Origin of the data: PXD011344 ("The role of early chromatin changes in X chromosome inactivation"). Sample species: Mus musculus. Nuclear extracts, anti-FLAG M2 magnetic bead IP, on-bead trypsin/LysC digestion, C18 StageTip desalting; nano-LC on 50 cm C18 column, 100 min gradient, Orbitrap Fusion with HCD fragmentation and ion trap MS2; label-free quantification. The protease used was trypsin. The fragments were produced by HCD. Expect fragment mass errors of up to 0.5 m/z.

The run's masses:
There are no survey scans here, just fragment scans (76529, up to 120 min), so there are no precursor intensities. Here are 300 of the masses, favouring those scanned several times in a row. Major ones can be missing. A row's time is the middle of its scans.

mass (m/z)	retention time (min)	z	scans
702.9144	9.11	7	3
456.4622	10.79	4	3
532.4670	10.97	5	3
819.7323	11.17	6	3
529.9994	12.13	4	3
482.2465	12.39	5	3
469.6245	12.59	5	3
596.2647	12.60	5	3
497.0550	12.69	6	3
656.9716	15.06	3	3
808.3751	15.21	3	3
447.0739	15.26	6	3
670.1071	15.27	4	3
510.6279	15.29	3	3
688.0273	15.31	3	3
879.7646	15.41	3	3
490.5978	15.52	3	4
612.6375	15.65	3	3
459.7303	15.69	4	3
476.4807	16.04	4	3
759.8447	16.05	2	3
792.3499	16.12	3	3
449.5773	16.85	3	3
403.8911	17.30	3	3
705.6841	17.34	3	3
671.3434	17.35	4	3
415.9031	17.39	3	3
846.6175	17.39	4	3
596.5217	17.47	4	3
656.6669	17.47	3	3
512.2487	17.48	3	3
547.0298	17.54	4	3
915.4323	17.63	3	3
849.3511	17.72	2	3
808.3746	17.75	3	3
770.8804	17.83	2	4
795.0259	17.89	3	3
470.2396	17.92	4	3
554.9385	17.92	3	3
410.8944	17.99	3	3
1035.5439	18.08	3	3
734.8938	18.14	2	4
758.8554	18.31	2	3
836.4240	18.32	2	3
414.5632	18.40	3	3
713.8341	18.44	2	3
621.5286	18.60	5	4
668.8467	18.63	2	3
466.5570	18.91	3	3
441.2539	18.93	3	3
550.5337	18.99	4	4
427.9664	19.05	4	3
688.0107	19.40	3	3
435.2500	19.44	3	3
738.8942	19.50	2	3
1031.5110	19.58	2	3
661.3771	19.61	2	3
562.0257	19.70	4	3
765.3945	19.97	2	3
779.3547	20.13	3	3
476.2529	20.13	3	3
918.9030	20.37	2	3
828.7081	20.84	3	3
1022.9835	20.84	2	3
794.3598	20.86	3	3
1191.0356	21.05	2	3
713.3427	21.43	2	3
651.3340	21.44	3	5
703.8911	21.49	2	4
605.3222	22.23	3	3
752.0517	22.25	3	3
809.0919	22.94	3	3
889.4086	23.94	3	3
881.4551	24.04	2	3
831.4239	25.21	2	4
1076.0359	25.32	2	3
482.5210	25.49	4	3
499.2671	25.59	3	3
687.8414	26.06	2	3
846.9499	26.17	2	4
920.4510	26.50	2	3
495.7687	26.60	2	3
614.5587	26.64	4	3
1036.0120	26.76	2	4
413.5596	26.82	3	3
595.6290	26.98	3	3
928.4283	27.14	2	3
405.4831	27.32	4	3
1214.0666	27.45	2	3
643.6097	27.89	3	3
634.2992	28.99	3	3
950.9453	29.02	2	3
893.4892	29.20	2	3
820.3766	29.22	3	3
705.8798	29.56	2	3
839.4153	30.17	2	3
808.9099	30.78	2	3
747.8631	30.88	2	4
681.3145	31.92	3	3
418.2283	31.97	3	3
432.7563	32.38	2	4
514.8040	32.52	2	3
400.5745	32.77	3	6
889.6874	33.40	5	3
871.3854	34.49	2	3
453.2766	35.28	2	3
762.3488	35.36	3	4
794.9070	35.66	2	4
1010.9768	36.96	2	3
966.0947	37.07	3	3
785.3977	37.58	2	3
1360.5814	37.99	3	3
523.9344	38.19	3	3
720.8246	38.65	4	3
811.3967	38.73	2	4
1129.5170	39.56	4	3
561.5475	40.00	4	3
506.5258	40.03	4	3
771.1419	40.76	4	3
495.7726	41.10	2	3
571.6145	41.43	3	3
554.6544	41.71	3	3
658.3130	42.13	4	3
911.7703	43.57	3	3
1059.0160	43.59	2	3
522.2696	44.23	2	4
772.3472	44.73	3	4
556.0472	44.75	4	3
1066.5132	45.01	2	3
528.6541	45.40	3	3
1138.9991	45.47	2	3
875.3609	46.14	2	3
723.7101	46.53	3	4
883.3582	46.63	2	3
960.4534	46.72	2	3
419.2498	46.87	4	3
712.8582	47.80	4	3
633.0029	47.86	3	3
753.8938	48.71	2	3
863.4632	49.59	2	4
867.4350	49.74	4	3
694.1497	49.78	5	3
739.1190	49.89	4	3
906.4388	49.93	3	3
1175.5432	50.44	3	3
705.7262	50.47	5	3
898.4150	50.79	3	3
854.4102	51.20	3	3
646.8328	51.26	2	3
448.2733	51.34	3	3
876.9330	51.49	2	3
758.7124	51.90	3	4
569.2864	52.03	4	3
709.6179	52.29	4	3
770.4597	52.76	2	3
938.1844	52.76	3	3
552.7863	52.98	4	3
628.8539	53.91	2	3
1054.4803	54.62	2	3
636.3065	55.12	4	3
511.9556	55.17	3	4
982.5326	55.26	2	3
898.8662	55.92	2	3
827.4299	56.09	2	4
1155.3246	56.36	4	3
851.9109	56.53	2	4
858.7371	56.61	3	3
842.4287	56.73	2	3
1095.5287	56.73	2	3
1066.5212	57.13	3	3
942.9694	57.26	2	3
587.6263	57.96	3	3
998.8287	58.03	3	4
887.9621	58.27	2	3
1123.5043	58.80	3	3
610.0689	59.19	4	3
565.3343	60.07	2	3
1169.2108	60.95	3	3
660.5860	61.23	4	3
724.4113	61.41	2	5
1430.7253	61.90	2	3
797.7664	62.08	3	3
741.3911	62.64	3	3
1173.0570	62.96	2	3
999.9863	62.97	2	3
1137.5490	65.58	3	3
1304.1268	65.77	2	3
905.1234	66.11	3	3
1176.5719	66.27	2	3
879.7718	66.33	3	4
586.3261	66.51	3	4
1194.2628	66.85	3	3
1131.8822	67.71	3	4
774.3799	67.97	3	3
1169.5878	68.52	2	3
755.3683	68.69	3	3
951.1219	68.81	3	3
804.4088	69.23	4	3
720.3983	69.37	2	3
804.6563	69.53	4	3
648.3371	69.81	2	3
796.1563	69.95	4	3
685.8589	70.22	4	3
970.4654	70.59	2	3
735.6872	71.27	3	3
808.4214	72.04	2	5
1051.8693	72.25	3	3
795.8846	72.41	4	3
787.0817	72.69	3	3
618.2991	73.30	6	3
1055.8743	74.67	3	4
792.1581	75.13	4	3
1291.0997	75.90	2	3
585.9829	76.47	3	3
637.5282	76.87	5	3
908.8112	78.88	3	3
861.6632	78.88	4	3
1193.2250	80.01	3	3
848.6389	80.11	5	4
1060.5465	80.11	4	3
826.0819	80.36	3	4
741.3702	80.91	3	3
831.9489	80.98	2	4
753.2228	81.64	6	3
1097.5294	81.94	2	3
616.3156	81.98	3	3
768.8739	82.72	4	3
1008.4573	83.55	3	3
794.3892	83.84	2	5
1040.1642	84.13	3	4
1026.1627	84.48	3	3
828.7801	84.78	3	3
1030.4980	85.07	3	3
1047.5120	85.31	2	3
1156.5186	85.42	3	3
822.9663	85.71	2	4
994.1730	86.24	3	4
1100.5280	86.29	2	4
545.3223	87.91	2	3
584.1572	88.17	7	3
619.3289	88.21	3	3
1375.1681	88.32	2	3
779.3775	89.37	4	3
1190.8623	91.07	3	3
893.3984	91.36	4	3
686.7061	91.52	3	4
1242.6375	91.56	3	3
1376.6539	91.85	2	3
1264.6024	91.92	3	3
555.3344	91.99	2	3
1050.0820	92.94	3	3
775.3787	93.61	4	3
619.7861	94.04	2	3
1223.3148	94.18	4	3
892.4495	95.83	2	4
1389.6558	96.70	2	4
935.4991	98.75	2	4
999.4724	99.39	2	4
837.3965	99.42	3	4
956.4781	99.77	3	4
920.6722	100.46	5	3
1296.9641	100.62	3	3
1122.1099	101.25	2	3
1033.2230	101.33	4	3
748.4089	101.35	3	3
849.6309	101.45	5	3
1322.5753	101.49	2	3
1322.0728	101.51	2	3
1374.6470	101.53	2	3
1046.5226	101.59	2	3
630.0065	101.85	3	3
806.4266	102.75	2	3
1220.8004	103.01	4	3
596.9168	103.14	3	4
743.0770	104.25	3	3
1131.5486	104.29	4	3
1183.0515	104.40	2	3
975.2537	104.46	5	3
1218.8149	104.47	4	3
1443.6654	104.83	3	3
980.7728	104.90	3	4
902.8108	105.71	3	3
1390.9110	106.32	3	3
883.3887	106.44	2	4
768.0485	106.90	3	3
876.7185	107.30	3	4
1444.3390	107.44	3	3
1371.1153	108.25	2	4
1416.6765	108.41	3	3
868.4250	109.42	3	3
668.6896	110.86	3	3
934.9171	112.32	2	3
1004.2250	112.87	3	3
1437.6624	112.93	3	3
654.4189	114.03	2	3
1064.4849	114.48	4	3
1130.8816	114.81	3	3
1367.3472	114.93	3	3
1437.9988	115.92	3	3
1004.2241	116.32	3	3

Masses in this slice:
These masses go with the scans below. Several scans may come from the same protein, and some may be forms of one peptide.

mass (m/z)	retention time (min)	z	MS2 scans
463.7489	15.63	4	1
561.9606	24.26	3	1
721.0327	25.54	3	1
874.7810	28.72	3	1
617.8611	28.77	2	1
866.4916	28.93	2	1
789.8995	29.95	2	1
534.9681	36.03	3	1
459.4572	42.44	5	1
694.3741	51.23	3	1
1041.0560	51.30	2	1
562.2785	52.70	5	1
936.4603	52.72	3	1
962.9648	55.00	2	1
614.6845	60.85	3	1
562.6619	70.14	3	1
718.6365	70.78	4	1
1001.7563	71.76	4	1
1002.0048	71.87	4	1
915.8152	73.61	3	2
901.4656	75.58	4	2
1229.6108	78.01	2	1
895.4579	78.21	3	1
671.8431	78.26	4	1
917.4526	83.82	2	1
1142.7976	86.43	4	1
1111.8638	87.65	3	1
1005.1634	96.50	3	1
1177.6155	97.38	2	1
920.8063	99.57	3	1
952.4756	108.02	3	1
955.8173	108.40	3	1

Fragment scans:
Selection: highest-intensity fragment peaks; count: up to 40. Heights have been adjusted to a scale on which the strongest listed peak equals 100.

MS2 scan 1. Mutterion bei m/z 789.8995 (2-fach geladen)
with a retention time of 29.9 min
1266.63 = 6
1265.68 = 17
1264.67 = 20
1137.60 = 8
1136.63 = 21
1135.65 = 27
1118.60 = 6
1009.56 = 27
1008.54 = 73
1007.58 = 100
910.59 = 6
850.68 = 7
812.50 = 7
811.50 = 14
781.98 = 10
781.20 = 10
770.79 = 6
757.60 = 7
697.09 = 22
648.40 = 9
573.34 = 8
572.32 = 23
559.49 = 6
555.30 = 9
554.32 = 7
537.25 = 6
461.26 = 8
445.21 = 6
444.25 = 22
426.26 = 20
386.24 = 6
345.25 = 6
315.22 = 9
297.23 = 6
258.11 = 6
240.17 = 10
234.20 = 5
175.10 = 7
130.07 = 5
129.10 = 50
Candidate: GEKEQPVYAMTGLR
P(correct): 0.99
Other possibilities: none close
Fragment ions: 1007.58 = y(9) | 1008.54 = y(9) isotope | 1135.65 = y(10) | 572.32 = b(5) | 697.09 = y(12)^2+ | 444.25 = b(4) | 1136.63 = y(10) isotope | 1264.67 = y(11) | 426.26 = b(4)-H2O | 1265.68 = y(11) isotope | 811.50 = y(7) | 781.20 = prec-H2O^2+ | 648.40 = y(6) | 315.22 = b(3) | 555.30 = b(5)-NH3 | 573.34 = b(5) isotope | 175.10 = y(1) | 812.50 = y(7) isotope | 554.32 = b(5)-H2O | 297.23 = b(3)-H2O | 1118.60 = y(10)-NH3 | 345.25 = y(3) | 910.59 = y(8) | 445.21 = b(4) isotope

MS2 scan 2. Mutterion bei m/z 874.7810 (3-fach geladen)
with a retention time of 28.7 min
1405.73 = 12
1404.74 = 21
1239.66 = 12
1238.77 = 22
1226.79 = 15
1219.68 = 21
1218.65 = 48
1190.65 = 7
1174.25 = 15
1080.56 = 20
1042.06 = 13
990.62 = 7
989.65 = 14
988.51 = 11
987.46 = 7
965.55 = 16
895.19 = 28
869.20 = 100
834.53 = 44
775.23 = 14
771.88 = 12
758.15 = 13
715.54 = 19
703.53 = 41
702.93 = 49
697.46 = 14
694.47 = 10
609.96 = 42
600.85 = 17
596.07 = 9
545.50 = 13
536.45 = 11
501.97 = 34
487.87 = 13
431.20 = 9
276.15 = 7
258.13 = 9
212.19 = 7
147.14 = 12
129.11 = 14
Candidate: VAEQLRHPASEPNLDLERYQEK
P(correct): 0.99
Other possibilities: none close
Fragment ions: 869.20 = prec-H2O^3+ | 702.93 = y(11)^2+ | 1218.65 = b(11) | 834.53 = b(7) | 609.96 = b(11)^2+ | 501.97 = b(9)^2+ | 895.19 = y(15)^2+ | 1238.77 = b(21)^2+ | 1219.68 = b(11) isotope | 1404.74 = y(11) | 1080.56 = y(8) | 715.54 = b(13)^2+ | 600.85 = b(11)-H2O^2+ | 965.55 = y(7) | 1226.79 = y(20)^2+ | 1174.25 = b(20)^2+ | 775.23 = y(19)^3+ | 129.11 = y(1)-H2O | 697.46 = b(6) | 545.50 = b(10)^2+ | 771.88 = b(14)^2+ | 147.14 = y(1) | 1405.73 = y(11) isotope | 536.45 = b(10)-H2O^2+ | 258.13 = y(2)-H2O | 276.15 = y(2) | 1190.65 = a(11)

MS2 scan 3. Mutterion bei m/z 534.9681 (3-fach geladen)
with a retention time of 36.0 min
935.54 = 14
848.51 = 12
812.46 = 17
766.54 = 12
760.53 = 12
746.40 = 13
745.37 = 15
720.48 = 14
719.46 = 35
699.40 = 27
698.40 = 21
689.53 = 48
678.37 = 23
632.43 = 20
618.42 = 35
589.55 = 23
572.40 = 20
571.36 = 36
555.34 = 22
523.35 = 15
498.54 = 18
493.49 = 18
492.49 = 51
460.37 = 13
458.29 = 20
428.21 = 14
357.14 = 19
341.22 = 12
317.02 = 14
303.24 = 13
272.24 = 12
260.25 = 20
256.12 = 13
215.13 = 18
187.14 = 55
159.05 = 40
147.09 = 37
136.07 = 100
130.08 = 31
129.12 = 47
Candidate: TIKDIPSETGTSLIK
P(correct): 0.99
Other possibilities: none close
Fragment ions: 187.14 = a(2) | 129.12 = y(1)-H2O | 147.09 = y(1) | 571.36 = b(5) | 618.42 = y(6) | 719.46 = y(7) | 458.29 = b(4) | 260.25 = y(2) | 215.13 = b(2) | 935.54 = y(9) | 720.48 = y(7) isotope | 460.37 = y(4) | 848.51 = y(8)

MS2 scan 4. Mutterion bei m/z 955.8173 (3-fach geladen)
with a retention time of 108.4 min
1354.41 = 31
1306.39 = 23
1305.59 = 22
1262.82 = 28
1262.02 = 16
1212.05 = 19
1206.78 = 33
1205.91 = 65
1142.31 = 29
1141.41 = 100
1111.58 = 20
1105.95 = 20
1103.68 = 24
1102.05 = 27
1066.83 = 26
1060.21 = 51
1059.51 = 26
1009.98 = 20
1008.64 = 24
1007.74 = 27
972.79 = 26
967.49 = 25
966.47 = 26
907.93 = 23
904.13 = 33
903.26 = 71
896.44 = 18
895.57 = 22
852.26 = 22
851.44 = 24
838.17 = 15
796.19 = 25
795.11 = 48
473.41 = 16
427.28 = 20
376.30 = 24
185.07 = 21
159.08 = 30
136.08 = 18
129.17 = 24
Candidate: SAPSLEYCAELLGLDQDDLRVSLTTR
P(correct): 0.90
Other possibilities: none close
Fragment ions: 1141.41 = y(20)^2+ | 903.26 = y(24)^3+ or b(17)^2+ | 1205.91 = y(21)^2+ | 795.11 = y(14)^2+ | 1354.41 = y(24)^2+ | 159.08 = b(2) | 1059.51 = y(19)^2+ | 972.79 = y(17)^2+ | 851.44 = b(8) or y(15)^2+ | 907.93 = y(16)^2+ | 1305.59 = y(23)^2+ | 136.08 = immonium Y | 473.41 = y(8)^2+ or y(4)-NH3 | 1262.02 = y(22)^2+

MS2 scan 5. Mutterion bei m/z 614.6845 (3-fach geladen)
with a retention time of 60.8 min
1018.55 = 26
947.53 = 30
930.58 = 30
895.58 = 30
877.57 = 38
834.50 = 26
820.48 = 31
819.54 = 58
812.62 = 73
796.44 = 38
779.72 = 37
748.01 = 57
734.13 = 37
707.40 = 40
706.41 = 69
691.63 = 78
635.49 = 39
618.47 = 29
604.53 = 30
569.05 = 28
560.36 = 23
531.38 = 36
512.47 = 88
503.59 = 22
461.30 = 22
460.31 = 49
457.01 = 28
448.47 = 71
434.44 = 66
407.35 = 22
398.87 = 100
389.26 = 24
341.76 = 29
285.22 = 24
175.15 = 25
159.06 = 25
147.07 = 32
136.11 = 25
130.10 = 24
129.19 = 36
Candidate: FHRLQNVQIALDFLK
P(correct): 0.99
Other possibilities: none close
Fragment ions: 398.87 = b(6)^2+ | 512.47 = b(8)^2+ | 448.47 = b(7)^2+ | 706.41 = y(6) | 819.54 = y(7) | 707.40 = y(6) isotope | 635.49 = y(5) | 796.44 = b(6) | 779.72 = y(13)^2+ | 129.19 = y(1)-H2O | 147.07 = y(1) | 820.48 = y(7) isotope | 895.58 = b(7) | 947.53 = y(8) | 604.53 = b(10)^2+ | 618.47 = y(5)-NH3 | 341.76 = b(5)^2+ | 569.05 = b(9)^2+ | 285.22 = b(2) | 389.26 = y(3)-H2O | 503.59 = b(8)-H2O^2+ or b(8)-NH3^2+ | 407.35 = y(3)

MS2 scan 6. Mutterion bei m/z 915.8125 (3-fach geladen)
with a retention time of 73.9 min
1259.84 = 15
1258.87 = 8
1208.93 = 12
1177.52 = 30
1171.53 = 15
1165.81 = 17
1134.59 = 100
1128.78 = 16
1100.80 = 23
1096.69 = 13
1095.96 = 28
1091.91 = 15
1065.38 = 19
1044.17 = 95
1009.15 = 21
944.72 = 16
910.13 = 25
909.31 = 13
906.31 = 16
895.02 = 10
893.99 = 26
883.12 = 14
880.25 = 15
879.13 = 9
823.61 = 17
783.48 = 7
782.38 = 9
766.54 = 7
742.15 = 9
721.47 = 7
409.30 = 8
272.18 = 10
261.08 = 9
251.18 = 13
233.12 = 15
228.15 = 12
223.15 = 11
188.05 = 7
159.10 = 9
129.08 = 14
Candidate: LNTSEALQELYTGTISQISSAKHPR as its M+1 isotope
P(correct): 0.80
Other possibilities: none close
Fragment ions: 1100.80 = y(20)^2+ | 1065.38 = y(19)^2+ | 823.61 = y(15)^2+ | 944.72 = y(17)^2+ | 880.25 = y(16)^2+ | 1208.93 = y(22)^2+ | 228.15 = b(2) | 272.18 = y(2) | 782.38 = y(7) | 742.15 = y(14)^2+ | 409.30 = y(3)

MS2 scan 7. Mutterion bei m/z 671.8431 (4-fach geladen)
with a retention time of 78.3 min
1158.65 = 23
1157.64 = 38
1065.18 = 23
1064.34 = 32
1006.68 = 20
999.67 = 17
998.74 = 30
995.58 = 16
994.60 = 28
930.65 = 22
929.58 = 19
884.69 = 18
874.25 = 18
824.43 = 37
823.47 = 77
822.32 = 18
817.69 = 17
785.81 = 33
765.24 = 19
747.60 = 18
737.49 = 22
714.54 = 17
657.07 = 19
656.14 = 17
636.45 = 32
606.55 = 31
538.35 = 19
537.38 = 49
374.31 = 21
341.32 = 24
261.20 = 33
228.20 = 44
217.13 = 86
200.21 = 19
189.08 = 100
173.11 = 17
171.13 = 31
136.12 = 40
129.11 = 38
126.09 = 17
Candidate: SELNLMVEKMDHVYGLSTVYLNK as its M+1 isotope
P(correct): 0.98
Other possibilities: none close
Fragment ions: 189.08 = a(2) | 217.13 = b(2) | 823.47 = y(21)^3+ | 537.38 = y(4) | 136.12 = immonium Y | 1157.64 = y(10) | 129.11 = y(1)-H2O | 261.20 = y(2) | 785.81 = y(20)^3+ | 1064.34 = y(18)^2+ | 636.45 = y(5) | 998.74 = y(17)^2+ | 994.60 = y(9) | 1158.65 = y(10) isotope | 737.49 = y(6) | 930.65 = b(16)^2+ | 374.31 = y(3) | 538.35 = y(4) isotope | 747.60 = y(19)^3+ | 884.69 = y(15)^2+ | 874.25 = b(15)^2+ | 714.54 = b(12)^2+ | 995.58 = y(9) isotope

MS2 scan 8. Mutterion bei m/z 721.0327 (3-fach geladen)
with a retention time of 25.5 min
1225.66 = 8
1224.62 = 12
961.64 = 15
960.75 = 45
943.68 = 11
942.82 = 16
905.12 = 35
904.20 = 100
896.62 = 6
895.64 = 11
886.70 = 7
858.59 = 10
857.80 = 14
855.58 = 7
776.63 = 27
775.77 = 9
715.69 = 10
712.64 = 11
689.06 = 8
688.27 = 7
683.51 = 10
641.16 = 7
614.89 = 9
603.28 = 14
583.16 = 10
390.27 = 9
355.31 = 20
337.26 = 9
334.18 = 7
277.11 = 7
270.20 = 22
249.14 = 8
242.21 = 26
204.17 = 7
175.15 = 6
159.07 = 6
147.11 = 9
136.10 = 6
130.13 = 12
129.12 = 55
Candidate: IKLPQGYHPNHVEEEWGK
P(correct): 0.90
Other possibilities: none close
Fragment ions: 904.20 = y(15)^2+ | 129.12 = y(1)-H2O | 960.75 = y(16)^2+ | 242.21 = b(2) | 355.31 = b(3) | 603.28 = y(15)^3+ | 1224.62 = y(10) | 683.51 = y(17)^3+ | 390.27 = y(3) | 147.11 = y(1) | 337.26 = b(3)-H2O | 1225.66 = y(10) isotope | 886.70 = b(15)^2+ | 204.17 = y(2) | 855.58 = y(14)^2+ | 136.10 = immonium Y | 159.07 = immonium W

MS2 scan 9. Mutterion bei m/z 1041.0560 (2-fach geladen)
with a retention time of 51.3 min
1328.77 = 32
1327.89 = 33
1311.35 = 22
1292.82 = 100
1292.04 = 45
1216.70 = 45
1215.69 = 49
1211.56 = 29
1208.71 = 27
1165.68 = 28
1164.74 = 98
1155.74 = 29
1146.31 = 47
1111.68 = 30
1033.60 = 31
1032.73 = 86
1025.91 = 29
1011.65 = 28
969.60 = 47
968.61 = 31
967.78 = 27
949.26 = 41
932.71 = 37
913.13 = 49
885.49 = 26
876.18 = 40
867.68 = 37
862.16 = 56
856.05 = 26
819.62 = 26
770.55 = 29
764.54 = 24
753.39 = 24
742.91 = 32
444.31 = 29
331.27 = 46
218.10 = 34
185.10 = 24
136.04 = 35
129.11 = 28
Candidate: ALYNQYIHFKETEILAK
P(correct): 0.99
Other possibilities: none close
Fragment ions: 1215.69 = y(10) | 331.27 = y(3) | 1216.70 = y(10) isotope | 949.26 = y(15)^2+ | 876.18 = b(14)^2+ | 867.68 = y(14)^2+ | 932.71 = b(15)^2+ | 136.04 = immonium Y | 218.10 = y(2) | 1328.77 = y(11) | 444.31 = y(4) or b(4)-H2O | 129.11 = y(1)-H2O | 819.62 = b(13)^2+ | 753.39 = b(6) | 185.10 = b(2)

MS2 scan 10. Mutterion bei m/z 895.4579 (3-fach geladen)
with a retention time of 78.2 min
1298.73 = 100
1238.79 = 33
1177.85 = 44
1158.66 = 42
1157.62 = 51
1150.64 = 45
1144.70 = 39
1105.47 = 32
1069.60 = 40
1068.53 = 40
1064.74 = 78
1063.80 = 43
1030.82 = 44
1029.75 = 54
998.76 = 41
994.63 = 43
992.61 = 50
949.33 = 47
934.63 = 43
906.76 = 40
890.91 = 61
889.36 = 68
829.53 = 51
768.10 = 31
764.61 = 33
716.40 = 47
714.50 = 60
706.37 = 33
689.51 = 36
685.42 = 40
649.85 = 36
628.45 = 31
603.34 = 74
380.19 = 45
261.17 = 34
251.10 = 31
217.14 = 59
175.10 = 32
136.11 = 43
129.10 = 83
Candidate: SELNLMVEKMDHVYGLSTVYLNK as its M+1 isotope
P(correct): 0.70
Other possibilities: SELN[+0.9840]LMVEKMDHVYGLSTVYLNK (0.10)
The extra dalton could be deamidation or an isotope peak.
Fragment ions (first sequence): 1298.73 = y(22)^2+ | 129.10 = y(1)-H2O | 889.36 = prec-H2O^3+ | 714.50 = b(12)^2+ | 217.14 = b(2) | 1157.62 = y(10) | 949.33 = y(16)^2+ | 1177.85 = y(20)^2+ | 136.11 = immonium Y | 994.63 = y(9) | 1158.66 = y(10) isotope | 998.76 = y(17)^2+ | 649.85 = b(17)^3+ | 261.17 = y(2)

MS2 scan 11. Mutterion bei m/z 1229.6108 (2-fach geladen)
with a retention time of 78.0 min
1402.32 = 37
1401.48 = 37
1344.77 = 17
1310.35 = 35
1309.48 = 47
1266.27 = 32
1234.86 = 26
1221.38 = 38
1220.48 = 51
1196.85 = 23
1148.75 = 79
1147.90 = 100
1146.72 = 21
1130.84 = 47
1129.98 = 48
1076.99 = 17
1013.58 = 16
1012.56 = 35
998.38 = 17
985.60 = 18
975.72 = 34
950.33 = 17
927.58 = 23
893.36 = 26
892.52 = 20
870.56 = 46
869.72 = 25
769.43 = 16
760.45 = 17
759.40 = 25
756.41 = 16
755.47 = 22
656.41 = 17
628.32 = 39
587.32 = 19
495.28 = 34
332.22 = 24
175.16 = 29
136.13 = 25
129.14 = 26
Candidate: REIQEIQDFSGNLGDFIYGQK as its M+1 isotope
P(correct): 0.90
Other possibilities: none close
Fragment ions: 1220.48 = prec-H2O^2+ | 870.56 = y(7) | 628.32 = a(5) | 1012.56 = b(8) | 495.28 = y(4) | 129.14 = a(1) or y(1)-H2O | 136.13 = immonium Y | 332.22 = y(3) | 927.58 = y(8) | 755.47 = y(6) | 892.52 = y(16)-H2O^2+ | 656.41 = b(5) | 769.43 = b(6) | 1013.58 = b(8) isotope

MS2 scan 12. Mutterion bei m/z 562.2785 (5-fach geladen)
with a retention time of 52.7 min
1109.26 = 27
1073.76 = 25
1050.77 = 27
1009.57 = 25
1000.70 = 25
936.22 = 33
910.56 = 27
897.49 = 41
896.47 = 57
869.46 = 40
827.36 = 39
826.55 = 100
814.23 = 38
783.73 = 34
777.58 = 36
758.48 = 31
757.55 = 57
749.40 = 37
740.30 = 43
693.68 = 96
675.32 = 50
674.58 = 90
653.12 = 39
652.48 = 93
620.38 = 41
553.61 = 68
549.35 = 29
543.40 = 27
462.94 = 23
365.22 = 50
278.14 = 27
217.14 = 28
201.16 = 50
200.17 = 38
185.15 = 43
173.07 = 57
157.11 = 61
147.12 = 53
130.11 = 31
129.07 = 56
Candidate: IAEQEHTQEDLQHLRSDLDAISMK
P(correct): 0.90
Other possibilities: none close
Fragment ions: 693.68 = y(12)^2+ | 157.11 = a(2) | 757.55 = y(13)^2+ | 129.07 = y(1)-H2O | 147.12 = y(1) | 365.22 = y(3) | 185.15 = b(2) | 814.23 = y(14)^2+ | 777.58 = y(7) | 936.22 = y(16)^2+ | 549.35 = y(5) | 278.14 = y(2) | 543.40 = y(14)^3+ or a(5) | 1050.77 = y(18)^2+ | 462.94 = y(12)^3+

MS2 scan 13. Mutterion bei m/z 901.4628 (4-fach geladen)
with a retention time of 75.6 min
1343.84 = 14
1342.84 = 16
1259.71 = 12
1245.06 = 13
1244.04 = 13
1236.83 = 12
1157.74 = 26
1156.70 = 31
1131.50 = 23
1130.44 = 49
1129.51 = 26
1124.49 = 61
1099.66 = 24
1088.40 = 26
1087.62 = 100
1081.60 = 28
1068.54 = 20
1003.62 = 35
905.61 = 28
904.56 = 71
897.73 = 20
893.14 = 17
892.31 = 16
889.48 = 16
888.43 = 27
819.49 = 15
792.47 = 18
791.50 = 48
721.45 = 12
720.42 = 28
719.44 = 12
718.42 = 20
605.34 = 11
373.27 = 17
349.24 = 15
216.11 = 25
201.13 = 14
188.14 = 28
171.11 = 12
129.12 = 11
Candidate: NTQGTTTSSHTSASADIEKAILEQQVLAEELTTK
P(correct): 0.90
Other possibilities: none close
Fragment ions: 1087.62 = y(31)^3+ | 904.56 = y(8) | 791.50 = y(7) | 1003.62 = y(9) | 720.42 = y(6) | 905.61 = y(8) isotope | 188.14 = a(2) | 216.11 = b(2) | 1068.54 = y(30)^3+ | 792.47 = y(7) isotope | 373.27 = a(4) | 349.24 = y(3) | 201.13 = b(4)^2+ | 1244.04 = y(23)^2+ | 1236.83 = b(24)^2+ | 721.45 = y(6) isotope | 1259.71 = y(11) | 129.12 = y(1)-H2O

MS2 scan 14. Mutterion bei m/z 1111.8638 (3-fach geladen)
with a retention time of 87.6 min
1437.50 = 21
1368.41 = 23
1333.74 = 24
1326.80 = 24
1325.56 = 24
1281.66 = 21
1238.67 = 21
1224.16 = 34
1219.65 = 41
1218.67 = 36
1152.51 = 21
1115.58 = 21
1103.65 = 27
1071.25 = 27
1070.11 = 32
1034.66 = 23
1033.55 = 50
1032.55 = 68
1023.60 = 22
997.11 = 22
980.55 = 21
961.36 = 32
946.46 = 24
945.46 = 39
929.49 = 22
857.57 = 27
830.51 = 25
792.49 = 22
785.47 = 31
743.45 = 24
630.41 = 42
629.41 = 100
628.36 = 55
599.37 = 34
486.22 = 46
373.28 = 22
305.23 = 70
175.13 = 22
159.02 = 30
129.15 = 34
Candidate: ATAELIWLNGKEEEELACDWSDSNPNISAK
P(correct): 0.90
Other possibilities: none close
Fragment ions: 629.41 = y(6) | 305.23 = y(3) | 1032.55 = y(10) | 1033.55 = y(10) isotope | 486.22 = b(5) | 630.41 = y(6) isotope | 945.46 = y(9) | 1218.67 = y(11) | 129.15 = y(1)-H2O | 599.37 = b(6) | 785.47 = b(7) | 159.02 = immonium W | 857.57 = b(15)^2+ | 830.51 = y(8) | 1333.74 = y(12) | 1326.80 = b(12) | 946.46 = y(9) isotope | 743.45 = y(7) | 1368.41 = y(24)^2+ | 373.28 = b(4) | 1152.51 = y(21)-H2O^2+

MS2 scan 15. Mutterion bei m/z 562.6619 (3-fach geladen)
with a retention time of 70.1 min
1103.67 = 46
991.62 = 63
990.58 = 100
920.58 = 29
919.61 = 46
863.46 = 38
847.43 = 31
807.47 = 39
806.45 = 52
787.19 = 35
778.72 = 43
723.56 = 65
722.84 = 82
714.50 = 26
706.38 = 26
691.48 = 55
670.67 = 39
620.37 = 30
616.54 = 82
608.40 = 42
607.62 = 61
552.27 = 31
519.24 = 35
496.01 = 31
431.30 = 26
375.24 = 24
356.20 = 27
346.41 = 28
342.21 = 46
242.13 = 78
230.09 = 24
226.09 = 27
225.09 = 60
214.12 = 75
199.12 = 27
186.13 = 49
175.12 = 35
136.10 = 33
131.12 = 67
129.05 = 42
Candidate: LQNVQIALDFLKQR
P(correct): 0.99
Other possibilities: none close
Fragment ions: 990.58 = y(8) | 722.84 = y(12)^2+ | 616.54 = y(10)^2+ | 242.13 = b(2) | 214.12 = a(2) | 991.62 = y(8) isotope | 225.09 = b(2)-NH3 | 691.48 = y(5) | 806.45 = y(6) | 919.61 = y(7) | 1103.67 = y(9) | 175.12 = y(1) | 787.19 = y(13)^2+ | 496.01 = y(8)^2+ | 552.27 = y(9)^2+ | 920.58 = y(7) isotope | 346.41 = y(5)^2+ | 356.20 = b(3) | 431.30 = y(3) | 375.24 = b(7)-H2O^2+

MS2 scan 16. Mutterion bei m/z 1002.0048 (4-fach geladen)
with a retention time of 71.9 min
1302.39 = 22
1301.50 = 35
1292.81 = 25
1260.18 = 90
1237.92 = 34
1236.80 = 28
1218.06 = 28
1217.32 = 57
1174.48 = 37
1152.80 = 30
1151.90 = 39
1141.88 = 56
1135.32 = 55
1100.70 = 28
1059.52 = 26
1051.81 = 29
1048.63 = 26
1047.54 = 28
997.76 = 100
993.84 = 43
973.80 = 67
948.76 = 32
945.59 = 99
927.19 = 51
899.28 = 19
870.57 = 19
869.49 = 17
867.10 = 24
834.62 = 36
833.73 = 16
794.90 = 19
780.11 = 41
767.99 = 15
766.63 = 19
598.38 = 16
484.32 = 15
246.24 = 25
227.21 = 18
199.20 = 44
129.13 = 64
Candidate: ILKEEQELYQKEGLGVN[+0.9840]EVHYVDNQDCIDLIEVK as its M+1 isotope
P(correct): 0.30
Other possibilities: ILKEEQELYQKEGLGVNEVHYVDN[+0.9840]QDCIDLIEVK as its M+1 isotope (0.30); ILKEEQELYQKEGLGVNEVHYVDNQDCIDLIEVK as its M+2 isotope (0.20); ILKEEQELYQKEGLGVNEVHYVDNQ[+0.9840]DCIDLIEVK as its M+1 isotope (0.10)
The extra dalton could be deamidation or an isotope peak.
Fragment ions (first sequence): 1260.18 = y(32)^3+ | 129.13 = y(1)-H2O | 1217.32 = y(31)^3+ | 1135.32 = b(29)^3+ | 199.20 = a(2) | 780.11 = b(20)^3+ | 1151.90 = y(20)^2+ | 1174.48 = y(30)^3+ | 834.62 = b(21)^3+ | 1301.50 = y(23)^2+ | 1051.81 = b(18)^2+ | 1047.54 = y(9) | 1059.52 = b(27)^3+ | 246.24 = y(2) | 1292.81 = y(23)-H2O^2+ | 870.57 = b(7) | 794.90 = b(13)^2+ | 766.63 = b(12)^2+ | 227.21 = b(2) | 484.32 = b(4)

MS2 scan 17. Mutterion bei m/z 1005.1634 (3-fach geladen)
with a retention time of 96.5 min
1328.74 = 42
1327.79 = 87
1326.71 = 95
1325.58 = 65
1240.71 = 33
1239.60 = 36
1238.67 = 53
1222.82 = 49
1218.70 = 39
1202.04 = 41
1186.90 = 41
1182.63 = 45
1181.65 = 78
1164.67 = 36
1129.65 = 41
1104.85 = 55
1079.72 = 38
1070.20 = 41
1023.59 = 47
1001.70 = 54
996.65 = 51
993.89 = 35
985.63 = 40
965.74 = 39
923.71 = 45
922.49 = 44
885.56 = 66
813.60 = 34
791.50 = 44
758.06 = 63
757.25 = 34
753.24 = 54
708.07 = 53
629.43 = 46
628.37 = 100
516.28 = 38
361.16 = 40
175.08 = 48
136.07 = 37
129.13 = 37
Candidate: no reliable match

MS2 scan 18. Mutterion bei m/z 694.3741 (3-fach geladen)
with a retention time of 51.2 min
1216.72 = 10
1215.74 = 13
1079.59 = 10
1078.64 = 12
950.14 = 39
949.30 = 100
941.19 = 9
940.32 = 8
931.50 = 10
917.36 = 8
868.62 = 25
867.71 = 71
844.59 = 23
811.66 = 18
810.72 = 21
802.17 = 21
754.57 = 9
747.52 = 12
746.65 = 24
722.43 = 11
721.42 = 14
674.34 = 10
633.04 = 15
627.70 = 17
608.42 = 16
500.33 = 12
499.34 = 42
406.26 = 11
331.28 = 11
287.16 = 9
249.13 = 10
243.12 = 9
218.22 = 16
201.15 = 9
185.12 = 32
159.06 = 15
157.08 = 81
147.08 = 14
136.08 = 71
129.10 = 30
The same neutral mass as scan 9, in a different charge state and at about the same time. Recurring here: that scan's b(2), y(2), y(3), y(10), y(14)^2+ and y(15)^2+.
Candidate: ALYNQYIHFKETEILAK
P(correct): 0.99
Other possibilities: none close
Fragment ions: 949.30 = y(15)^2+ | 157.08 = a(2) | 136.08 = immonium Y | 867.71 = y(14)^2+ | 185.12 = b(2) | 129.10 = y(1)-H2O | 746.65 = y(12)^2+ | 810.72 = y(13)^2+ or b(13)-H2O^2+ | 608.42 = y(10)^2+ | 218.22 = y(2) | 633.04 = y(15)^3+ | 147.08 = y(1) | 1215.74 = y(10) | 1078.64 = y(9) | 406.26 = y(10)^3+ | 331.28 = y(3) | 1079.59 = y(9) isotope | 1216.72 = y(10) isotope | 931.50 = y(8) | 674.34 = y(6) | 201.15 = y(2)-NH3 | 287.16 = y(5)^2+

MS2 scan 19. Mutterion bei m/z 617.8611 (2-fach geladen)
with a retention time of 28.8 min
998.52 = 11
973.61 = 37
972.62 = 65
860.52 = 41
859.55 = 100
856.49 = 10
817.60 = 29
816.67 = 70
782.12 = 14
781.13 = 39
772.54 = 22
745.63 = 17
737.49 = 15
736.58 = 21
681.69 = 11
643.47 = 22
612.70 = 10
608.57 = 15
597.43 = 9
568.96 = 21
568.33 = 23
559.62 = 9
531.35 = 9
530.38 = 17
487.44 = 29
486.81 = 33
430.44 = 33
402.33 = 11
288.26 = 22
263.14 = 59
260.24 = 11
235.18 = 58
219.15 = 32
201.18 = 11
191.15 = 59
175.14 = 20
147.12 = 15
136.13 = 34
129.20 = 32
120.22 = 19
Candidate: VYISELKNIR
P(correct): 0.99
Other possibilities: none close
Fragment ions: 859.55 = y(7) | 972.62 = y(8) | 263.14 = b(2) | 235.18 = a(2) | 860.52 = y(7) isotope | 973.61 = y(8) isotope | 136.13 = immonium Y | 430.44 = y(7)^2+ | 486.81 = y(8)^2+ | 568.33 = y(9)^2+ | 772.54 = y(6) | 288.26 = y(2) | 643.47 = y(5) | 175.14 = y(1) | 530.38 = y(4) | 402.33 = y(3)

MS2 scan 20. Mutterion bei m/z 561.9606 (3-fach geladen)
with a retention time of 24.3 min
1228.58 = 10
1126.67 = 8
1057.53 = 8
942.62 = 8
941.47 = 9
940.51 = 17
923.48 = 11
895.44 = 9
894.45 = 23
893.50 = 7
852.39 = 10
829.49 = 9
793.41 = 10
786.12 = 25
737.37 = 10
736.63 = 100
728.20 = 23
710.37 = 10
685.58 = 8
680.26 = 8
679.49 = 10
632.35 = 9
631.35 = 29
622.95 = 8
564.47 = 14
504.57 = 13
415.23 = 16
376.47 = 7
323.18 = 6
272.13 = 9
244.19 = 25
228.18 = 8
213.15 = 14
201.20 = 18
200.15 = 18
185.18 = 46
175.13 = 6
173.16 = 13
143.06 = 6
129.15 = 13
Candidate: LVNIRNDDITDGNPK
P(correct): 0.99
Other possibilities: none close
Fragment ions: 736.63 = y(13)^2+ | 185.18 = a(2) | 631.35 = y(6) | 786.12 = y(14)^2+ | 244.19 = y(2) | 940.51 = b(8) | 415.23 = y(4) | 213.15 = b(2) | 129.15 = y(1)-H2O | 923.48 = b(8)-NH3 | 710.37 = b(6) | 679.49 = y(12)^2+ | 632.35 = y(6) isotope | 941.47 = b(8) isotope | 622.95 = y(11)^2+

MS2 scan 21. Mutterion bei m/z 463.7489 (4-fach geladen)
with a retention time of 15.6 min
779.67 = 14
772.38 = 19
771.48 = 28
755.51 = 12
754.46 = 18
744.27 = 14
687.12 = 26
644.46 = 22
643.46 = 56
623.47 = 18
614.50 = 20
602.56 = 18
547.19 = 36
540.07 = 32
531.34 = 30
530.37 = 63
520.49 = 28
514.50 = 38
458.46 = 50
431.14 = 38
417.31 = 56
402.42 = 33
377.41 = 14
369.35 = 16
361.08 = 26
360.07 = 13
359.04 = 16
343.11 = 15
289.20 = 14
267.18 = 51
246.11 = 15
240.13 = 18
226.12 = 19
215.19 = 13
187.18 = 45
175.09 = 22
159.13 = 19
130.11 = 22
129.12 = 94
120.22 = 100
Candidate: FFANKETDKQILQNR
P(correct): 0.99
Other possibilities: none close
Fragment ions: 120.22 = immonium F | 530.37 = y(4) | 417.31 = y(3) | 643.46 = y(5) | 267.18 = a(2) | 458.46 = y(11)^3+ | 531.34 = y(4) isotope | 771.48 = y(6) | 687.12 = y(11)^2+ | 175.09 = y(1) | 644.46 = y(5) isotope | 754.46 = y(6)-NH3 | 369.35 = b(6)^2+ | 744.27 = y(12)^2+ | 779.67 = y(13)^2+ | 289.20 = y(2)

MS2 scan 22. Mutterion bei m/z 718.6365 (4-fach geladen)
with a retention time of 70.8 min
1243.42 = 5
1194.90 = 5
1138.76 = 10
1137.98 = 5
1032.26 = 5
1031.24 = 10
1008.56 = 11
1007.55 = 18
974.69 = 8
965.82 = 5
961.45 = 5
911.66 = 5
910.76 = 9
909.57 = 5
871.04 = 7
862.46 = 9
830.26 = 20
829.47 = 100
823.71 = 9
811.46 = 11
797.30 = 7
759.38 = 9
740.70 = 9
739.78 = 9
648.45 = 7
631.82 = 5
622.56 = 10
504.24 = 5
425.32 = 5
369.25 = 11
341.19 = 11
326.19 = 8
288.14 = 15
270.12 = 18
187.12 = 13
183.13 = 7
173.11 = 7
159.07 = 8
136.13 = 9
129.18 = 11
Candidate: GETVPLDVLQIKGEKEQPVYAMTGLR
P(correct): 0.95
Other possibilities: none close
Fragment ions: 829.47 = y(22)^3+ | 1007.55 = y(9) | 270.12 = b(3)-H2O | 288.14 = b(3) | 187.12 = b(2) | 1008.56 = y(9) isotope | 811.46 = y(7) or b(8) | 369.25 = b(4)-H2O | 622.56 = b(17)^3+ | 1031.24 = y(18)^2+ or b(19)^2+ | 759.38 = y(20)^3+ | 910.76 = y(16)^2+ | 740.70 = b(14)^2+ | 862.46 = y(23)^3+ or b(24)^3+ | 136.13 = immonium Y | 159.07 = a(2) | 974.69 = y(17)^2+ | 173.11 = y(3)^2+ | 648.45 = y(6) | 1243.42 = y(22)^2+ | 1194.90 = y(21)^2+ | 1137.98 = y(20)^2+ | 504.24 = y(9)^2+

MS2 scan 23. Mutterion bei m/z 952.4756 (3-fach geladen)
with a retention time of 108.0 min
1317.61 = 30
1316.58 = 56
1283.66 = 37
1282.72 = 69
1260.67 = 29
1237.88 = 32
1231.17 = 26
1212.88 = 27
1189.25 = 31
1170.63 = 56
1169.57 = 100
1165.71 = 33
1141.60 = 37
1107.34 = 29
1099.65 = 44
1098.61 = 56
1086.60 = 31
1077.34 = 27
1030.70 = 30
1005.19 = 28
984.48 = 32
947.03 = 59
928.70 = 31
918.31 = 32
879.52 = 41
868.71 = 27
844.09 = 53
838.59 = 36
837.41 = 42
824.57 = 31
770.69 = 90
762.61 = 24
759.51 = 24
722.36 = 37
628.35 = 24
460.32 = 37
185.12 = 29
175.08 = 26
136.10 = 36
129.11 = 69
Candidate: LNDALDRLEELKEFANFDFDVWR
P(correct): 0.99
Other possibilities: none close
Fragment ions: 1169.57 = y(9) or b(10) | 770.69 = b(13)^2+ | 1282.72 = b(11) | 1098.61 = y(8) | 1316.58 = y(10) | 844.09 = y(13)^2+ or b(14)^2+ | 1099.65 = y(8) isotope | 837.41 = y(6) | 879.52 = b(15)^2+ | 722.36 = y(5) | 460.32 = y(3) | 1283.66 = b(11) isotope | 984.48 = y(7) | 1317.61 = y(10) isotope | 1107.34 = y(17)^2+ | 1212.88 = y(19)-H2O^2+ | 175.08 = y(1)

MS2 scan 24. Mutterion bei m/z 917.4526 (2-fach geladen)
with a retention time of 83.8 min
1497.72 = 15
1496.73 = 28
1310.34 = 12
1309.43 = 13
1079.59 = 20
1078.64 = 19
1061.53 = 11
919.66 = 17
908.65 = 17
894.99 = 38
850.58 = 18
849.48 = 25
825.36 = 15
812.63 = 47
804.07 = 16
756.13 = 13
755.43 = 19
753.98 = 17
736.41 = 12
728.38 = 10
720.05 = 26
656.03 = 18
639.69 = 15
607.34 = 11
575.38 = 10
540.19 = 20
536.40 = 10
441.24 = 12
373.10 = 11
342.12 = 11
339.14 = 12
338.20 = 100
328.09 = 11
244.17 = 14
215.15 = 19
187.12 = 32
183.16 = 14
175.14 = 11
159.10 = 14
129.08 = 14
Candidate: [-17.0265]-QSEVESIQEVLRDYR
P(correct): 0.90
Other possibilities: none close
Fragment ions: 338.20 = y(2) | 1496.73 = b(13) | 540.19 = y(8)^2+ | 1078.64 = y(8) | 753.98 = y(12)^2+ | 908.65 = prec-H2O^2+ | 1497.72 = b(13) isotope | 756.13 = b(7) | 1061.53 = y(8)-NH3 | 175.14 = y(1) | 328.09 = b(3) | 728.38 = a(7)

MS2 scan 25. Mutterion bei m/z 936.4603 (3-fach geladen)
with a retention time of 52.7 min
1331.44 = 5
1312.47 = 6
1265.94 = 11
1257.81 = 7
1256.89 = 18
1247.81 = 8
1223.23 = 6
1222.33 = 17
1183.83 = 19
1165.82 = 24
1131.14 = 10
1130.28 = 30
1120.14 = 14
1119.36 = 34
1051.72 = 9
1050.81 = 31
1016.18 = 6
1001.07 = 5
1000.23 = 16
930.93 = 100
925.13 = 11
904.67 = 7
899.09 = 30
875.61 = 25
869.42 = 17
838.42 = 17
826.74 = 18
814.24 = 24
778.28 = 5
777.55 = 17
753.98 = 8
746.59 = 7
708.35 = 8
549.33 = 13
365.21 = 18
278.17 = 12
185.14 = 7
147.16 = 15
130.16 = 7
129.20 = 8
Same neutral mass as scan 12, at another charge and at about the same time. Shared peaks include that scan's b(2), y(1), y(2), y(3), y(5), y(14)^2+ and y(18)^2+.
Candidate: IAEQEHTQEDLQHLRSDLDAISMK
P(correct): 0.99
Other possibilities: none close
Fragment ions: 1119.36 = y(19)^2+ | 1050.81 = y(18)^2+ | 1130.28 = b(19)^2+ | 899.09 = y(23)^3+ | 814.24 = y(14)^2+ | 1165.82 = b(20)^2+ | 1183.83 = y(20)^2+ | 365.21 = y(3) | 1256.89 = b(22)-H2O^2+ | 869.42 = y(22)-H2O^3+ or y(22)-NH3^3+ | 777.55 = y(7) or b(20)^3+ | 1222.33 = b(21)^2+ | 1000.23 = y(17)^2+ | 147.16 = y(1) | 549.33 = y(5) | 278.17 = y(2) | 1265.94 = b(22)^2+ | 129.20 = y(1)-H2O | 708.35 = b(6) | 753.98 = b(19)^3+ | 1247.81 = y(21)^2+ | 746.59 = y(19)^3+ | 185.14 = b(2) | 1016.18 = b(17)^2+ | 1312.47 = y(22)^2+ | 1331.44 = b(23)^2+

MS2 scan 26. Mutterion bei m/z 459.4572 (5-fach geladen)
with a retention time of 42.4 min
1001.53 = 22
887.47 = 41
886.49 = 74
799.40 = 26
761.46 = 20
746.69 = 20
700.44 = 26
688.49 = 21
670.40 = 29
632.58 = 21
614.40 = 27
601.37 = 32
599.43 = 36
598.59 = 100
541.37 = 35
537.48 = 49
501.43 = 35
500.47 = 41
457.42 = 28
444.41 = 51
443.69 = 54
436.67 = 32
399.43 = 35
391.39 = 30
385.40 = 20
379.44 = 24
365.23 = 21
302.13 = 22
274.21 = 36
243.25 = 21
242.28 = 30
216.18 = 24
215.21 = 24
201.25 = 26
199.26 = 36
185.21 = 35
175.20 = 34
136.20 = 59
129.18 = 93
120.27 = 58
Candidate: KGHFSSLELVPPSTLTTTHLK
P(correct): 0.99
Other possibilities: none close
Fragment ions: 598.59 = y(11)^2+ or b(11)^2+ | 129.18 = y(1)-H2O | 886.49 = b(8) | 120.27 = immonium F | 443.69 = b(8)^2+ | 887.47 = b(8) isotope | 500.47 = b(9)^2+ | 199.26 = y(3)^2+ | 399.43 = y(11)^3+ or b(11)^3+ | 242.28 = y(2)-H2O | 700.44 = y(6) | 379.44 = b(7)^2+ | 1001.53 = y(9)

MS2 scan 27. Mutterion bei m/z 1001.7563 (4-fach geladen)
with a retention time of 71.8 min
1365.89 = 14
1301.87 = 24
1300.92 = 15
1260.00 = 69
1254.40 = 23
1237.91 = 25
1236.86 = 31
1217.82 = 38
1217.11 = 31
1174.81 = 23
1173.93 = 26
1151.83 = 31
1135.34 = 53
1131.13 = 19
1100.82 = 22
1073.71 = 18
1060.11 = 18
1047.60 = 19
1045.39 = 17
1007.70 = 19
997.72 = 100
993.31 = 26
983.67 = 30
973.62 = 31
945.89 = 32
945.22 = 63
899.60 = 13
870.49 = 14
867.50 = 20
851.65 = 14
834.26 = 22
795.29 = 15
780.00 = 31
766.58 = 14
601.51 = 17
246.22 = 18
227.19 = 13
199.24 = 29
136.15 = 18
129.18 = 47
Candidate: ILKEEQELYQKEGLGVNEVHYVDNQDCIDLIEVK as its M+1 isotope
P(correct): 0.85
Other possibilities: none close
Fragment ions: 1260.00 = y(32)^3+ | 1135.34 = b(29)^3+ | 129.18 = y(1)-H2O | 1217.11 = y(31)^3+ | 780.00 = b(20)^3+ | 1236.86 = y(22)^2+ | 1151.83 = y(20)^2+ | 983.67 = b(8) | 199.24 = a(2) | 1173.93 = y(30)^3+ | 1100.82 = b(19)^2+ | 834.26 = b(21)^3+ or y(14)^2+ | 867.50 = b(22)^3+ | 1047.60 = y(9) | 1007.70 = y(26)^3+ or y(17)-H2O^2+ | 1131.13 = y(29)^3+ | 136.15 = immonium Y | 1073.71 = y(18)^2+ | 246.22 = y(2) | 1045.39 = y(27)^3+ | 601.51 = y(5) | 795.29 = b(13)^2+ | 851.65 = b(14)^2+ | 870.49 = b(7) | 766.58 = b(12)^2+ | 227.19 = b(2)

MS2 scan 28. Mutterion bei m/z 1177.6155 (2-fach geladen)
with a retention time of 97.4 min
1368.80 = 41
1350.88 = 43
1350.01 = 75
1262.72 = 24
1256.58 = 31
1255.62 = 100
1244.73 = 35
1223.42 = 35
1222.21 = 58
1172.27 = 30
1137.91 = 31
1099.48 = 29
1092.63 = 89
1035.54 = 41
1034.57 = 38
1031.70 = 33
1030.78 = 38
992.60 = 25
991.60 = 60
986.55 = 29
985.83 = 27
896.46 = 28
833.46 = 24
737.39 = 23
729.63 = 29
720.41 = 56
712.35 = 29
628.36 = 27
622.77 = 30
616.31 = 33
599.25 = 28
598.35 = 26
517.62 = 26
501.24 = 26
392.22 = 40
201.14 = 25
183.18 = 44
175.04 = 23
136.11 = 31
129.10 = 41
Candidate: LNTSEALQELYTGTISQISSAK
P(correct): 0.90
Other possibilities: none close
Fragment ions: 1255.62 = y(12) | 1092.63 = y(11) | 991.60 = y(10) | 720.41 = y(7) | 1368.80 = y(13) | 129.10 = y(1)-H2O | 392.22 = y(4) | 1244.73 = b(11)-H2O | 616.31 = b(6) | 1256.58 = y(12) isotope | 136.11 = immonium Y | 986.55 = b(9) | 712.35 = b(7)-NH3 | 1099.48 = b(10) | 599.25 = b(6)-NH3 | 896.46 = y(17)-H2O^2+ | 628.36 = y(12)^2+ | 598.35 = b(6)-H2O | 992.60 = y(10) isotope | 201.14 = y(2)-NH3 | 1262.72 = b(11) | 833.46 = y(8)

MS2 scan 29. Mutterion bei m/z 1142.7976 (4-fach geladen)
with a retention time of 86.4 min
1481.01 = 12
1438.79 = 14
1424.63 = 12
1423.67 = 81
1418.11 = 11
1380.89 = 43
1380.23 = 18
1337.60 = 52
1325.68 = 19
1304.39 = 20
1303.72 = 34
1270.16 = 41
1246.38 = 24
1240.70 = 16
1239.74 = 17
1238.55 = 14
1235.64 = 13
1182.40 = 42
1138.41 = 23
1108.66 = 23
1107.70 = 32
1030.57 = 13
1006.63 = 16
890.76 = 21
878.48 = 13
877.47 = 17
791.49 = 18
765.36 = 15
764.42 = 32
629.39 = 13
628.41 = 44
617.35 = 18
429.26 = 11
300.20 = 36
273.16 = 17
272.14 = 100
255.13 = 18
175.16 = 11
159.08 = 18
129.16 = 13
Candidate: WIEETTAQQEMMKPGQ[+0.9840]AEDSRVLSEQLSQQTELFAEIER as its M+1 isotope
P(correct): 0.20
Other possibilities: WIEETTAQ[+0.9840]QEMMKPGQAEDSRVLSEQLSQQTELFAEIER as its M+1 isotope (0.20); WIEETTAQQ[+0.9840]EMMKPGQAEDSRVLSEQLSQQTELFAEIER as its M+1 isotope (0.20); WIEETTAQQEMMKPGQAEDSRVLSEQLSQQTELFAEIER as its M+2 isotope (0.15)
The extra dalton could be deamidation or an isotope peak.
Fragment ions (first sequence): 272.14 = a(2) | 1423.67 = y(37)^3+ or y(25)-H2O^2+ | 1337.60 = y(35)^3+ | 1182.40 = y(20)^2+ | 1270.16 = y(33)^3+ | 300.20 = b(2) | 1303.72 = y(34)^3+ | 764.42 = y(6) | 1107.70 = y(9) | 1246.38 = y(32)^3+ | 1108.66 = y(9) isotope | 1304.39 = y(22)^2+ | 617.35 = y(5) | 159.08 = immonium W | 877.47 = y(7) | 1239.74 = y(21)^2+ | 1006.63 = y(8) | 765.36 = y(6) isotope | 1438.79 = b(25)^2+ | 1235.64 = y(10) | 1030.57 = y(27)^3+ | 878.48 = y(7) isotope | 1481.01 = y(26)^2+ | 175.16 = y(1) | 429.26 = b(3)

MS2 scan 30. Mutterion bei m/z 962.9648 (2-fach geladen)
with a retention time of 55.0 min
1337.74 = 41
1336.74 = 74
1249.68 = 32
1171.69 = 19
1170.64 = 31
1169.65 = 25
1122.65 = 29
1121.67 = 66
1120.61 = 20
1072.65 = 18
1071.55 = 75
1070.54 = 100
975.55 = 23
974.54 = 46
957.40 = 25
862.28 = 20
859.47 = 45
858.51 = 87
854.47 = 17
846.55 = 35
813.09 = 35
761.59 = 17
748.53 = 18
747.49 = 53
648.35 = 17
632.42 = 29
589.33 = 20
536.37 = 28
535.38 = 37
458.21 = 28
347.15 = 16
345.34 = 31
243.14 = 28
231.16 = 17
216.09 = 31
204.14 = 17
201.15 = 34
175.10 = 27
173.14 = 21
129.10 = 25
Candidate: SQNQMSQFQVDTSVGLR
P(correct): 0.99
Other possibilities: none close
Fragment ions: 1336.74 = y(12) | 1121.67 = y(10) | 747.49 = y(7) | 974.54 = y(9) | 1337.74 = y(12) isotope | 846.55 = y(8) | 1249.68 = y(11) | 216.09 = b(2) | 345.34 = y(3) | 632.42 = y(6) | 1122.65 = y(10) isotope | 458.21 = b(4) | 175.10 = y(1) | 975.55 = y(9) isotope | 589.33 = b(5) | 748.53 = y(7) isotope | 648.35 = a(6)

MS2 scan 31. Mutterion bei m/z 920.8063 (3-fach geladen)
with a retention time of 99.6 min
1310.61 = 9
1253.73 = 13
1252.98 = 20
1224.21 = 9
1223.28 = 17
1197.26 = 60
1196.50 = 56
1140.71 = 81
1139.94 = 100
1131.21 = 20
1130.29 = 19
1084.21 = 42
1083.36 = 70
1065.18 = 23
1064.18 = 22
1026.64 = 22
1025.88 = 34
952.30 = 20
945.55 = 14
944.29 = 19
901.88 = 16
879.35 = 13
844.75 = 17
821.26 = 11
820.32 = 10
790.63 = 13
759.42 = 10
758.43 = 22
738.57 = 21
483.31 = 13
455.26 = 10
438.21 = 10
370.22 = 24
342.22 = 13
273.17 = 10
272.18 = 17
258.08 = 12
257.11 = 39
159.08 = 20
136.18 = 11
Candidate: AANLLLDFTNPDRVYLADYGLSYR
P(correct): 0.90
Other possibilities: none close
Fragment ions: 1139.94 = y(19)^2+ | 1083.36 = y(18)^2+ or b(19)^2+ | 1196.50 = y(20)^2+ | 257.11 = b(3) | 1025.88 = y(17)^2+ | 370.22 = b(4) | 758.43 = y(6) | 738.57 = y(12)^2+ | 1252.98 = y(21)^2+ | 952.30 = y(16)^2+ | 944.29 = y(8) or b(17)^2+ | 844.75 = y(14)^2+ | 901.88 = y(15)^2+ | 483.31 = b(5) | 342.22 = a(4) | 136.18 = immonium Y | 455.26 = a(5) | 759.42 = y(6) isotope

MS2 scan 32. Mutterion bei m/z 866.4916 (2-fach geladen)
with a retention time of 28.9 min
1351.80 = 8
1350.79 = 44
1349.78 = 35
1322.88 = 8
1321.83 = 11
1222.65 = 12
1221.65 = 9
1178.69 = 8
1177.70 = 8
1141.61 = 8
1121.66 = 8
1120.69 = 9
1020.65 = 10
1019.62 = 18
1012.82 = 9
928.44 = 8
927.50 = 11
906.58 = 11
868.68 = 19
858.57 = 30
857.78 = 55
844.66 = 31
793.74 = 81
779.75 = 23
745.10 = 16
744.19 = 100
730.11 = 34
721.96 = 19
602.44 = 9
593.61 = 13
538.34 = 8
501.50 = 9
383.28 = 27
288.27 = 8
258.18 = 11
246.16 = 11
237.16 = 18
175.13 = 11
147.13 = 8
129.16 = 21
Candidate: TRYTALVTLTTQHVK
P(correct): 0.99
Other possibilities: none close
Fragment ions: 744.19 = b(13)^2+ | 793.74 = b(14)^2+ | 857.78 = prec-H2O^2+ | 1349.78 = b(12) | 383.28 = y(3) | 129.16 = y(1)-H2O | 1019.62 = b(9) | 246.16 = y(2) | 906.58 = b(8) | 258.18 = b(2) | 927.50 = y(8) | 1020.65 = b(9) isotope | 1221.65 = b(11) | 1120.69 = b(10) | 147.13 = y(1) | 928.44 = y(8) isotope

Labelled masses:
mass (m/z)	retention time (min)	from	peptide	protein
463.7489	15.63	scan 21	FFANKETDKQILQNR	Myo6
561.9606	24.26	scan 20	LVNIRNDDITDGNPK	Macf1 (or a close relative)
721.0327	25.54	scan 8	IKLPQGYHPNHVEEEWGK	Macf1
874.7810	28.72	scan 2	VAEQLRHPASEPNLDLERYQEK	Macf1
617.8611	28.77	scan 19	VYISELKNIR	Macf1
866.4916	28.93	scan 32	TRYTALVTLTTQHVK	Macf1
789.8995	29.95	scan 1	GEKEQPVYAMTGLR	Agk
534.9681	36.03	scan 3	TIKDIPSETGTSLIK	Macf1
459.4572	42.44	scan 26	KGHFSSLELVPPSTLTTTHLK	Macf1
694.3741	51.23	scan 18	ALYNQYIHFKETEILAK	Macf1
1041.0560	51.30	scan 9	ALYNQYIHFKETEILAK	Macf1
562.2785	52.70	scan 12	IAEQEHTQEDLQHLRSDLDAISMK	Macf1
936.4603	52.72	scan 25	IAEQEHTQEDLQHLRSDLDAISMK	Macf1
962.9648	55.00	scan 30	SQNQMSQFQVDTSVGLR	Macf1
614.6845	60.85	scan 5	FHRLQNVQIALDFLK	Macf1
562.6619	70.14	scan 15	LQNVQIALDFLKQR	Macf1
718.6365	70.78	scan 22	GETVPLDVLQIKGEKEQPVYAMTGLR	Agk
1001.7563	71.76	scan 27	ILKEEQELYQKEGLGVNEVHYVDNQDCIDLIEVK as its M+1 isotope	Myo6
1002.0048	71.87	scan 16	ILKEEQELYQKEGLGVN[+0.9840]EVHYVDNQDCIDLIEVK as its M+1 isotope (uncertain)	Myo6
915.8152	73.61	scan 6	LNTSEALQELYTGTISQISSAKHPR as its M+1 isotope (uncertain)	Macf1, if the peptide is right
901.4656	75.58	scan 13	NTQGTTTSSHTSASADIEKAILEQQVLAEELTTK	Macf1
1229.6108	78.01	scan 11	REIQEIQDFSGNLGDFIYGQK as its M+1 isotope	Macf1
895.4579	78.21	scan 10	SELNLMVEKMDHVYGLSTVYLNK as its M+1 isotope (uncertain)	Macf1, if the peptide is right
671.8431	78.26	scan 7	SELNLMVEKMDHVYGLSTVYLNK as its M+1 isotope	Macf1
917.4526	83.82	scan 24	[-17.0265]-QSEVESIQEVLRDYR	Macf1
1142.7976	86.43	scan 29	WIEETTAQQEMMKPGQ[+0.9840]AEDSRVLSEQLSQQTELFAEIER as its M+1 isotope (only a guess)	Macf1, if the peptide is right
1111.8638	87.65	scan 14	ATAELIWLNGKEEEELACDWSDSNPNISAK	Macf1
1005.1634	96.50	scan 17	not assigned	-
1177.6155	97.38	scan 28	LNTSEALQELYTGTISQISSAK	Macf1
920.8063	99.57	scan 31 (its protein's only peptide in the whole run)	AANLLLDFTNPDRVYLADYGLSYR	Vrk2 (rests on one peptide)
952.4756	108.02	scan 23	LNDALDRLEELKEFANFDFDVWR	a variant or close relative of Macf1
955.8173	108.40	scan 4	SAPSLEYCAELLGLDQDDLRVSLTTR	Myo6

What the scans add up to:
- Scans 1 and 22: 2 peptides of Acylglycerol kinase, mitochondrial (Agk, Q9ESW4). These scans cover residues 185-210 of its 421 residues.
- Scans 2, 3, 5, 7, 8, 9, 11, 12, 13, 14, 15, 18, 19, 20, 23, 24, 25, 26, 28, 30 and 32: 19 peptides of Microtubule-actin cross-linking factor 1, isoforms 1/2/3/4 (Macf1, Q9QXZ0) or of its close relatives. Scans 6, 10 and 29 may belong here too.
- Scans 4, 16, 21 and 27: 3 peptides of Unconventional myosin-VI (Myo6, Q64331). These scans cover residues 281-295, 368-393 and 488-521 of its 1262 residues.